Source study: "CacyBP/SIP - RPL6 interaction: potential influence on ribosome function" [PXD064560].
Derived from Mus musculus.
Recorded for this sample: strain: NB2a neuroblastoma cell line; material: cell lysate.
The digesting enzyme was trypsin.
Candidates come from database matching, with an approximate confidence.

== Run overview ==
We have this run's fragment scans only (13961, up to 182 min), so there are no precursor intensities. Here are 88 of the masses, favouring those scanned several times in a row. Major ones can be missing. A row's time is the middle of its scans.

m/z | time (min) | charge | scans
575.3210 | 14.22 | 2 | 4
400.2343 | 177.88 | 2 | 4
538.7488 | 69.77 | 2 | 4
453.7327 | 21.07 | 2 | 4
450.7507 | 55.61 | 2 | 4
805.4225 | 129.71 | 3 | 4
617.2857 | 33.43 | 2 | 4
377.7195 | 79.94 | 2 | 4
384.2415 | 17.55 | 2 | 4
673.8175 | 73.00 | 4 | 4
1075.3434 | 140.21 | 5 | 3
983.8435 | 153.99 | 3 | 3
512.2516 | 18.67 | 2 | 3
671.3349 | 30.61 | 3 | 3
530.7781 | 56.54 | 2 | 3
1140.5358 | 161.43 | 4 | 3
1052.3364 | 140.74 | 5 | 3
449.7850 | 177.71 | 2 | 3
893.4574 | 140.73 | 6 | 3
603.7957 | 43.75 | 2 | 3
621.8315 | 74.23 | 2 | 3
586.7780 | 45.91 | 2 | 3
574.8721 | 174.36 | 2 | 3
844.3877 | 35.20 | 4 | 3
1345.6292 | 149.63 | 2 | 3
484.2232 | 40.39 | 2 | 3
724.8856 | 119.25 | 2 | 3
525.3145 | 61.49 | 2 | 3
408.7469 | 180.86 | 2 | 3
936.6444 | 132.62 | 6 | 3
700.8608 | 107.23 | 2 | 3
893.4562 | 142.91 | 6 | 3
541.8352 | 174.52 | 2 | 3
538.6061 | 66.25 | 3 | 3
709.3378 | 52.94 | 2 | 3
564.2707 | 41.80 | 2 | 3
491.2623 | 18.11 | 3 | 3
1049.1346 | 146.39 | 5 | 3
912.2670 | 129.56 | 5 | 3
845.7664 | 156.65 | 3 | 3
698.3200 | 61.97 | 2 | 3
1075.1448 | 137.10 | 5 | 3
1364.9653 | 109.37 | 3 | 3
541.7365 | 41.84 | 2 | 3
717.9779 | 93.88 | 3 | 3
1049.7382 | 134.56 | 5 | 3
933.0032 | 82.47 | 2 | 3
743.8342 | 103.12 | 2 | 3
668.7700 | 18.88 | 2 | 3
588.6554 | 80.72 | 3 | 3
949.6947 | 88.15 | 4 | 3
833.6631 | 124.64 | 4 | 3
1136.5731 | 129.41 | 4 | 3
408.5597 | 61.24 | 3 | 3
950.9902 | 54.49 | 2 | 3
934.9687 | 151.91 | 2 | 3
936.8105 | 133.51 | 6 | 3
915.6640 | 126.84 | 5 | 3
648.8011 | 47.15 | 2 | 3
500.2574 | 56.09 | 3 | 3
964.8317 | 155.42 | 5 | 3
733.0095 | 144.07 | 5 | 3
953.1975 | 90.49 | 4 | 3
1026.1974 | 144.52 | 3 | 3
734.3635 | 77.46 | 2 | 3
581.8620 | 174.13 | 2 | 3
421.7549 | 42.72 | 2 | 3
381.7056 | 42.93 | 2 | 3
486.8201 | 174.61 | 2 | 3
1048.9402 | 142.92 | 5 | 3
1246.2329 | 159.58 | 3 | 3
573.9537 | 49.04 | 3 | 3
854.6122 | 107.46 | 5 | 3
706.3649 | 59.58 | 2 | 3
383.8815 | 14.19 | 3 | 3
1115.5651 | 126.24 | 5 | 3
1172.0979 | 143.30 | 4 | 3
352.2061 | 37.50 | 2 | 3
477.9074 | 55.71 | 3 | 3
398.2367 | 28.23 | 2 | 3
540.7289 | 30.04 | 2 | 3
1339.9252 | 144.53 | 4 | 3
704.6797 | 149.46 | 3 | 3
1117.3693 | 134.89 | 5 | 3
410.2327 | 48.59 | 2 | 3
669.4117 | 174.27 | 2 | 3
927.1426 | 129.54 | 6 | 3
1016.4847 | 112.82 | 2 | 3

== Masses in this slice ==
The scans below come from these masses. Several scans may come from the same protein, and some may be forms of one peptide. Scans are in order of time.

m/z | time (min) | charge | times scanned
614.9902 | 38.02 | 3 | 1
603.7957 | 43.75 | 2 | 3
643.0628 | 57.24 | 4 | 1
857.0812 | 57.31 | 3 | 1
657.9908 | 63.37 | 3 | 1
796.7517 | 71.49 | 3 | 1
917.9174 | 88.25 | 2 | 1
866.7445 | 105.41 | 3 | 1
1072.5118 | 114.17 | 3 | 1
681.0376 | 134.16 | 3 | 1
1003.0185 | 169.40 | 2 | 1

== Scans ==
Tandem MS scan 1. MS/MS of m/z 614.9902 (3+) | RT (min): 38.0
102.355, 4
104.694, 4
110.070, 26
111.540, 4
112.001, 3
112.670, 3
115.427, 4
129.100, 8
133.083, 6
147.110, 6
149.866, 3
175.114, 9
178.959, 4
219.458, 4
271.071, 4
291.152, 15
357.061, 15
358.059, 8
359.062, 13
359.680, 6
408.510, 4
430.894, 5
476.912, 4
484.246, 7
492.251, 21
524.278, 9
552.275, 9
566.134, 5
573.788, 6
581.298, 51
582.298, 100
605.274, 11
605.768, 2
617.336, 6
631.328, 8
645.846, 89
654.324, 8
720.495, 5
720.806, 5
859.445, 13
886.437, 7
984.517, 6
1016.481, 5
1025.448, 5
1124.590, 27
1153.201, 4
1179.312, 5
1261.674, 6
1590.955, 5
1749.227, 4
Interpretation: LEATHPPLPPAHPPPDR isolated at M+1 (prob. 90%)
Assigned peaks: {"110.070": "immonium H", "175.114": "y1", "291.152": "y5²⁺", "359.680": "y6²⁺", "484.246": "y4", "492.251": "y9²⁺", "524.278": "a5", "552.275": "b5", "581.298": "y5", "582.298": "y5 isotope", "631.328": "b12²⁺", "645.846": "y12²⁺", "859.445": "b8", "886.437": "y8", "1124.590": "b11", "1261.674": "b12"}

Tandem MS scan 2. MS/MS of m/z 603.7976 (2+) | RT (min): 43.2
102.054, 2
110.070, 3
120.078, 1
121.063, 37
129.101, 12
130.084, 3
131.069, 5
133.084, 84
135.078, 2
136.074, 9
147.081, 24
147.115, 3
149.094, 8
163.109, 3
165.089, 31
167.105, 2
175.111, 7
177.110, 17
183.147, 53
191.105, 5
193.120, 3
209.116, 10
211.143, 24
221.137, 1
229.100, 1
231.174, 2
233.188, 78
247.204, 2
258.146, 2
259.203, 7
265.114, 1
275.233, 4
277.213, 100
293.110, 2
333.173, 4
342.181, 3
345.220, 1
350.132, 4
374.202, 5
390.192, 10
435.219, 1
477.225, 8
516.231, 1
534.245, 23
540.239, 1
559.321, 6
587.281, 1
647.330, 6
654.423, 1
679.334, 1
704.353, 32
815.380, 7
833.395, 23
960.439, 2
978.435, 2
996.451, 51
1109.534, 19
Interpretation: PLYEGLGSGGEK (prob. 99%)
Assigned peaks: {"102.054": "immonium E", "129.101": "y1-H2O", "130.084": "y1-NH3", "136.074": "immonium Y", "147.115": "y1", "183.147": "a2", "211.143": "b2", "258.146": "y2-H2O", "333.173": "y3", "350.132": "internal YEG", "374.202": "b3", "390.192": "y4", "477.225": "y5", "516.231": "y6-H2O", "534.245": "y6", "647.330": "y7", "704.353": "y8", "815.380": "y9-H2O", "833.395": "y9", "978.435": "y10-H2O", "996.451": "y10", "1109.534": "y11"}

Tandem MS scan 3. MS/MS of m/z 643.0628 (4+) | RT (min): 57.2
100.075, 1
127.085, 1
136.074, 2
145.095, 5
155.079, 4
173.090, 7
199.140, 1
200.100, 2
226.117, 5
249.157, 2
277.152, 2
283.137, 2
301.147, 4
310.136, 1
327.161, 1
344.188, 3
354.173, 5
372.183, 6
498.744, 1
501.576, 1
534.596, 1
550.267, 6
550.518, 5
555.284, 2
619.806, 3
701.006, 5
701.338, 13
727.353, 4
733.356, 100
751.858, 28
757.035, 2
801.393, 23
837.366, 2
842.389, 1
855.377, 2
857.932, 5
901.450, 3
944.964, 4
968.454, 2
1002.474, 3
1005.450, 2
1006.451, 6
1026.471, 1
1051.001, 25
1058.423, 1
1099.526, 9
Interpretation: ATAGAPPDSSLVTYELHSRPEQDK (prob. 99%)
Assigned peaks: {"136.074": "immonium Y", "145.095": "a2", "155.079": "b2-H2O", "173.090": "b2", "200.100": "internal AGA", "226.117": "b3-H2O", "283.137": "b4-H2O", "301.147": "b4", "310.136": "internal PPD", "344.188": "a5", "354.173": "b5-H2O", "372.183": "b5", "498.744": "y8²⁺", "501.576": "y12³⁺", "534.596": "y13³⁺", "555.284": "y9²⁺", "619.806": "y10²⁺", "701.006": "y18³⁺", "701.338": "y11²⁺", "727.353": "b21³⁺", "733.356": "y19³⁺", "751.858": "y12²⁺", "757.035": "y20³⁺", "801.393": "y13²⁺", "837.366": "b10-H2O", "842.389": "y7-NH3", "855.377": "b10", "857.932": "y14²⁺", "901.450": "y15²⁺", "944.964": "y16²⁺", "968.454": "b11", "1002.474": "y17²⁺", "1051.001": "y18²⁺", "1099.526": "y19²⁺"}

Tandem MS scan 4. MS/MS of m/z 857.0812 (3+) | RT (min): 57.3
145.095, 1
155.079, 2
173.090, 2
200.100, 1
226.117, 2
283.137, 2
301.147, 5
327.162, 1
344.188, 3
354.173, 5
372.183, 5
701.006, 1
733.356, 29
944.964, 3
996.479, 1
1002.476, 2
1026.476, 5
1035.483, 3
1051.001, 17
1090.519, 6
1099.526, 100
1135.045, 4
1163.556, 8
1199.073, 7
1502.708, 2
The same neutral mass as scan 3, in a different charge state and at about the same time. The peaks in common include that scan's b2, b4, b5, y16²⁺, y17²⁺, y18²⁺ and y19²⁺.
Interpretation: ATAGAPPDSSLVTYELHSRPEQDK (prob. 90%)
Assigned peaks: {"145.095": "a2", "155.079": "b2-H2O", "173.090": "b2", "200.100": "internal AGA", "226.117": "b3-H2O", "283.137": "b4-H2O", "301.147": "b4", "344.188": "a5", "354.173": "b5-H2O", "372.183": "b5", "944.964": "y16²⁺", "996.479": "y8", "1002.476": "y17²⁺", "1051.001": "y18²⁺", "1090.519": "b21²⁺", "1099.526": "y19²⁺", "1135.045": "y20²⁺", "1163.556": "y21²⁺", "1199.073": "y22²⁺", "1502.708": "y12"}

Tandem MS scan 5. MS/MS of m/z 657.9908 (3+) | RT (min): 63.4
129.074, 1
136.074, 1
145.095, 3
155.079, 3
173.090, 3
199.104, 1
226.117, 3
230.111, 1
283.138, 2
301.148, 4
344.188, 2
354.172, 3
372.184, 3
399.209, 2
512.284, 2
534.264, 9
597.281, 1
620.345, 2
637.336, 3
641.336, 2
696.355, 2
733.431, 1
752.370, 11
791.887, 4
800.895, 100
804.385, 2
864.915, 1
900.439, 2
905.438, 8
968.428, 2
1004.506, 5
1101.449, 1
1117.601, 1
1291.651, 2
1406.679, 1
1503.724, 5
Against scan 4, the neutral mass is about 597.27 Da lighter. Shared peaks include scan 4's b2, b4 and b5. Moved by the same mass, divided by the ion's charge: that scan's y8 to 399.209 (y3 here), y12 to 905.438 (y7 here), y18²⁺ to 752.370 (y13²⁺ here), y19²⁺ to 800.895 (y14²⁺ here), y21²⁺ to 864.915 (y16²⁺ here).
Interpretation: ATAGAPPDSSLVTYELHSR (prob. 99%)
Assigned peaks: {"136.074": "immonium Y", "145.095": "a2", "155.079": "b2-H2O", "173.090": "b2", "226.117": "b3-H2O", "230.111": "internal TAG", "283.138": "b4-H2O", "301.148": "b4", "344.188": "a5", "354.172": "b5-H2O", "372.184": "b5", "399.209": "y3", "512.284": "y4", "597.281": "internal PPDSSL", "641.336": "y5", "752.370": "y13²⁺", "791.887": "y14-H2O²⁺", "800.895": "y14²⁺", "804.385": "y6", "864.915": "y16²⁺", "900.439": "y17²⁺", "905.438": "y7", "1004.506": "y8", "1117.601": "y9", "1291.651": "y11", "1406.679": "y12", "1503.724": "y13"}

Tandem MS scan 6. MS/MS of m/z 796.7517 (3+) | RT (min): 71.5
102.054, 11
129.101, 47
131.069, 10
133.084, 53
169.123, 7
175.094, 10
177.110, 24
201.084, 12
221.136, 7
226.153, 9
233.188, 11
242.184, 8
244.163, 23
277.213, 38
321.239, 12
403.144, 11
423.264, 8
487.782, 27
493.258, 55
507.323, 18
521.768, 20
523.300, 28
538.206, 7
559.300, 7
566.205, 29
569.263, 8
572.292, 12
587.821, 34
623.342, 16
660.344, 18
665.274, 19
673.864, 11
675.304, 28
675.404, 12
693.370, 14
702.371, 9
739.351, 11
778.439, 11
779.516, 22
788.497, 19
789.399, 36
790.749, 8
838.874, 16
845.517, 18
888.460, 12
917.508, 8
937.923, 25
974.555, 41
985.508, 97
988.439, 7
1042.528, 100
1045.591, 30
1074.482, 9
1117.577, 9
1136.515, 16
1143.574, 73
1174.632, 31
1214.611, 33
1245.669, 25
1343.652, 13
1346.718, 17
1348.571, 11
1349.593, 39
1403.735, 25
Interpretation: KPPLAPALGEAEATGPVETSDLPK (prob. 99%)
Assigned peaks: {"102.054": "immonium E", "129.101": "y1-H2O", "201.084": "internal EA", "226.153": "b2", "244.163": "y2", "423.264": "b9²⁺", "487.782": "b10²⁺", "493.258": "y9²⁺", "507.323": "b5", "521.768": "y10²⁺", "523.300": "b11²⁺", "559.300": "y5", "572.292": "y11²⁺", "587.821": "b12²⁺", "623.342": "b13²⁺", "660.344": "y6", "673.864": "b14²⁺", "675.404": "b7", "693.370": "b15-H2O²⁺", "702.371": "b15²⁺", "788.497": "b8", "789.399": "y7", "790.749": "prec-H2O³⁺", "845.517": "b9", "888.460": "y8", "974.555": "b10", "985.508": "y9", "1042.528": "y10", "1045.591": "b11", "1143.574": "y11", "1174.632": "b12", "1214.611": "y12", "1245.669": "b13", "1343.652": "y13", "1346.718": "b14", "1403.735": "b15"}

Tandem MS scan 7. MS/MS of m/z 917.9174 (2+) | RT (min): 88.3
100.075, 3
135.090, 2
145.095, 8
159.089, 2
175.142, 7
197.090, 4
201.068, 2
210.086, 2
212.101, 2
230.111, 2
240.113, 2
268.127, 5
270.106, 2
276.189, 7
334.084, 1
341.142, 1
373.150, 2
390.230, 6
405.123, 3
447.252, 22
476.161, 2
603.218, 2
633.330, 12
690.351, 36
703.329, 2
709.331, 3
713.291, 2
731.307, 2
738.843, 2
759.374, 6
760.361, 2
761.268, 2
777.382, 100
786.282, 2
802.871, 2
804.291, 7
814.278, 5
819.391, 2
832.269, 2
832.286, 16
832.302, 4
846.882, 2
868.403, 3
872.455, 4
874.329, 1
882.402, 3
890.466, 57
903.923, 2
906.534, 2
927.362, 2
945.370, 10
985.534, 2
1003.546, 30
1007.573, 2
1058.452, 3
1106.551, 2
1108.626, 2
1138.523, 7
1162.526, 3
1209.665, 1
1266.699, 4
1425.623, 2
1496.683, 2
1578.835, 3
Interpretation: SPDGPSC[Methylthio]AALLC[Methylthio]SVVPAR (prob. 60%)
Assigned peaks: {"759.374": "y7-H2O", "760.361": "y7-NH3", "761.268": "b8", "777.382": "y7", "814.278": "b9-H2O", "832.302": "b9", "872.455": "y8-H2O", "890.466": "y8", "927.362": "b10-H2O", "945.370": "b10", "985.534": "y9-H2O", "1003.546": "y9", "1058.452": "b11"}

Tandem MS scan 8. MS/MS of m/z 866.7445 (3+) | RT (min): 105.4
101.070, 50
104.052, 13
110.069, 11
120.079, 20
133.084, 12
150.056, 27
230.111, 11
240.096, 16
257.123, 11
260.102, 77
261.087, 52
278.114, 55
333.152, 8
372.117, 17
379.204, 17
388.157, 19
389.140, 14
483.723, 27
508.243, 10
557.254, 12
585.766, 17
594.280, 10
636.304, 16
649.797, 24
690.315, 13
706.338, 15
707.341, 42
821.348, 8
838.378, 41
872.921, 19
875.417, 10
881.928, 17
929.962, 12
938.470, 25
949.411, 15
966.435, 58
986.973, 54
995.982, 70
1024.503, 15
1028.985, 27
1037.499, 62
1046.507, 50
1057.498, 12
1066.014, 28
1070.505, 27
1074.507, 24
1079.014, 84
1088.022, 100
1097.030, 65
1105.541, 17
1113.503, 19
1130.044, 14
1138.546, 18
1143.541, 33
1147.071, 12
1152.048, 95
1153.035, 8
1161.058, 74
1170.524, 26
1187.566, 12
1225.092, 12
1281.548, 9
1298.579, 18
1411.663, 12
Interpretation: QLHEQAMQFGQLLTHLDTTQQM (prob. 99%)
Assigned peaks: {"101.070": "a1", "104.052": "immonium M", "110.069": "immonium H", "120.079": "immonium F", "150.056": "y1", "230.111": "internal TQ", "257.123": "internal QQ", "260.102": "y2-H2O", "261.087": "y2-NH3", "278.114": "y2", "333.152": "internal QFG", "379.204": "b3", "483.723": "b8²⁺", "508.243": "b4", "557.254": "b9²⁺", "585.766": "b10²⁺", "594.280": "y10²⁺", "636.304": "b5", "649.797": "b11²⁺", "690.315": "b6-NH3", "706.338": "b12²⁺", "707.341": "b6", "821.348": "b7-NH3", "838.378": "b7", "872.921": "b15-H2O²⁺", "881.928": "b15²⁺", "929.962": "b16-NH3²⁺", "938.470": "b16²⁺", "949.411": "b8-NH3", "966.435": "b8", "986.973": "b17-H2O²⁺", "995.982": "b17²⁺", "1037.499": "b18-H2O²⁺", "1046.507": "b18²⁺", "1088.022": "b19-H2O²⁺", "1097.030": "b19²⁺", "1113.503": "b9", "1152.048": "b20-H2O²⁺", "1161.058": "b20²⁺", "1170.524": "b10", "1187.566": "y10", "1225.092": "b21²⁺", "1281.548": "b11-NH3", "1298.579": "b11", "1411.663": "b12"}

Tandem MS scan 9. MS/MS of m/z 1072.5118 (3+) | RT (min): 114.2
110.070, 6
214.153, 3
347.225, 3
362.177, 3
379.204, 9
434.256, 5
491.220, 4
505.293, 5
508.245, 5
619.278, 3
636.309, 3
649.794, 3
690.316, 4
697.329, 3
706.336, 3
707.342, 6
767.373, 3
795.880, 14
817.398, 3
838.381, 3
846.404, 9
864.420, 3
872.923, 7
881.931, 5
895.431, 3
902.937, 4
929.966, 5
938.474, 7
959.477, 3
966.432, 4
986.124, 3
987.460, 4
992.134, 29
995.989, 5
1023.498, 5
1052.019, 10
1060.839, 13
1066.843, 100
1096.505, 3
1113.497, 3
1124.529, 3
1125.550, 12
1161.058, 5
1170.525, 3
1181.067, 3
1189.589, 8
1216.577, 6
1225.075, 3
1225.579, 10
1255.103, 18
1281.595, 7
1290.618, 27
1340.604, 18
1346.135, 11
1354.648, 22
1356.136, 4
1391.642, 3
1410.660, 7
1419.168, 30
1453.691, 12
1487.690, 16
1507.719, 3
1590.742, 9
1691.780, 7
Compared with scan 8, the neutral mass is about 617.30 Da heavier. Shared peaks include that scan's b10, b11²⁺, b12²⁺, b15²⁺, b16²⁺, b17²⁺, b20²⁺ and b21²⁺. Moved by the same mass, divided by the ion's charge: scan 8's y1 to 767.373 (y7 here), y2 to 895.431 (y8 here), y10²⁺ to 902.937 (y16²⁺ here).
Interpretation: QLHEQAMQFGQLLTHLDTTQQMMASSLK (prob. 99%)
Assigned peaks: {"110.070": "immonium H", "214.153": "a2", "347.225": "y3", "362.177": "b3-NH3", "379.204": "b3", "434.256": "y4", "491.220": "b4-NH3", "505.293": "y5", "508.245": "b4", "619.278": "b5-NH3", "636.309": "b5", "649.794": "b11²⁺", "690.316": "b6-NH3", "697.329": "b12-H2O²⁺", "706.336": "b12²⁺", "707.342": "b6", "767.373": "y7", "795.880": "y14²⁺", "838.381": "b7", "846.404": "y15²⁺", "872.923": "b15-H2O²⁺", "881.931": "b15²⁺", "895.431": "y8", "902.937": "y16²⁺", "929.966": "b16-NH3²⁺", "938.474": "b16²⁺", "959.477": "y17²⁺", "966.432": "b8", "987.460": "b17-NH3²⁺", "992.134": "y26³⁺", "995.989": "b17²⁺", "1023.498": "y9", "1052.019": "y19²⁺", "1066.843": "prec-NH3³⁺", "1113.497": "b9", "1124.529": "y10", "1125.550": "y20²⁺", "1161.058": "b20²⁺", "1170.525": "b10", "1181.067": "y21-NH3²⁺", "1189.589": "y21²⁺", "1216.577": "b21-NH3²⁺", "1225.075": "b21²⁺", "1225.579": "y11", "1255.103": "y22²⁺", "1281.595": "b22-H2O²⁺", "1290.618": "b22²⁺", "1340.604": "y12", "1346.135": "y24-NH3²⁺", "1354.648": "y24²⁺", "1356.136": "b23²⁺", "1391.642": "b24²⁺", "1410.660": "y25-NH3²⁺", "1419.168": "y25²⁺", "1453.691": "y13", "1487.690": "y26²⁺", "1507.719": "b13-NH3", "1590.742": "y14", "1691.780": "y15"}

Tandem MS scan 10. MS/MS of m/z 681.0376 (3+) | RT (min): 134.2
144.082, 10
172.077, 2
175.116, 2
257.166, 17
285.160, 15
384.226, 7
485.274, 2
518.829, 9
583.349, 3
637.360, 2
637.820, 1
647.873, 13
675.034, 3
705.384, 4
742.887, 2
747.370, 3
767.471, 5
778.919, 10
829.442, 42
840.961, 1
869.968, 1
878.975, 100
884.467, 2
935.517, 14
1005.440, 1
Interpretation: not identified

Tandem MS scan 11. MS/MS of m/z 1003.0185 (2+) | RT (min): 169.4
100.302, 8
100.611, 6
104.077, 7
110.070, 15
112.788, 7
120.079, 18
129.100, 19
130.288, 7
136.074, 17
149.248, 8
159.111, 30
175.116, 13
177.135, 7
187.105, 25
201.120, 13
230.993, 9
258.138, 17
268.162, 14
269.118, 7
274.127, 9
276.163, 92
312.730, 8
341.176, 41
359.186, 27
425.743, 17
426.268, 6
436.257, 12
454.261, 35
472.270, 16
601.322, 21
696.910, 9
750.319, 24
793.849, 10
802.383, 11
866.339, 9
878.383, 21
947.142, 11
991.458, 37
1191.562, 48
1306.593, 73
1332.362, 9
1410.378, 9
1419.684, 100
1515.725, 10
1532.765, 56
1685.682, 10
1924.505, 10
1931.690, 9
Interpretation: SVATLILDSLLQC[Methylthio]PIDTR isolated at M+1 (prob. 99%)
Assigned peaks: {"159.111": "a2", "175.116": "y1", "187.105": "b2", "201.120": "internal SL", "258.138": "b3", "276.163": "y2", "341.176": "b4-H2O", "359.186": "b4", "454.261": "b5-H2O", "472.270": "b5", "601.322": "y5", "750.319": "y6", "878.383": "y7", "991.458": "y8", "1191.562": "y10", "1306.593": "y11", "1419.684": "y12", "1515.725": "y13-NH3", "1532.765": "y13"}

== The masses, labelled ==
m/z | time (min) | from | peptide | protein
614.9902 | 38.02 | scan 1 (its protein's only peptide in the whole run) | LEATHPPLPPAHPPPDR isolated at M+1 | Ccnk (rests on one peptide)
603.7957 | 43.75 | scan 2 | PLYEGLGSGGEK | Actr10
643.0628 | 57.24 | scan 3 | ATAGAPPDSSLVTYELHSRPEQDK | Dctn2
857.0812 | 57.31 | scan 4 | ATAGAPPDSSLVTYELHSRPEQDK | Dctn2
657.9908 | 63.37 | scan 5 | ATAGAPPDSSLVTYELHSR | Dctn2
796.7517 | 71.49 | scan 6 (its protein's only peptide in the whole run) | KPPLAPALGEAEATGPVETSDLPK | Ccnk (rests on one peptide)
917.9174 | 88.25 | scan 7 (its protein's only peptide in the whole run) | SPDGPSC[Methylthio]AALLC[Methylthio]SVVPAR (uncertain) | Ly6g6f, if the peptide is right (rests on one peptide)
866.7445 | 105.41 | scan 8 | QLHEQAMQFGQLLTHLDTTQQM | Dctn2
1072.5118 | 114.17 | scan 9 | QLHEQAMQFGQLLTHLDTTQQMMASSLK | Dctn2
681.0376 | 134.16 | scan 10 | unknown | -
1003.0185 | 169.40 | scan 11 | SVATLILDSLLQC[Methylthio]PIDTR isolated at M+1 | Actr10

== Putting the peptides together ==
- Scans 1 and 6: 2 peptides of Cyclin-K (Ccnk, O88874). These scans cover residues 360-400 of its 554 residues.
- Scans 2 and 11: 2 peptides of Actin-related protein 10 (Actr10, Q9QZB7). These scans cover residues 2-13 and 279-296 of its 417 residues.
- Scans 3, 4, 5, 8 and 9: 4 peptides of Dynactin subunit 2 (Dctn2, Q99KJ8). These scans cover residues 195-218 and 339-366 of its 402 residues.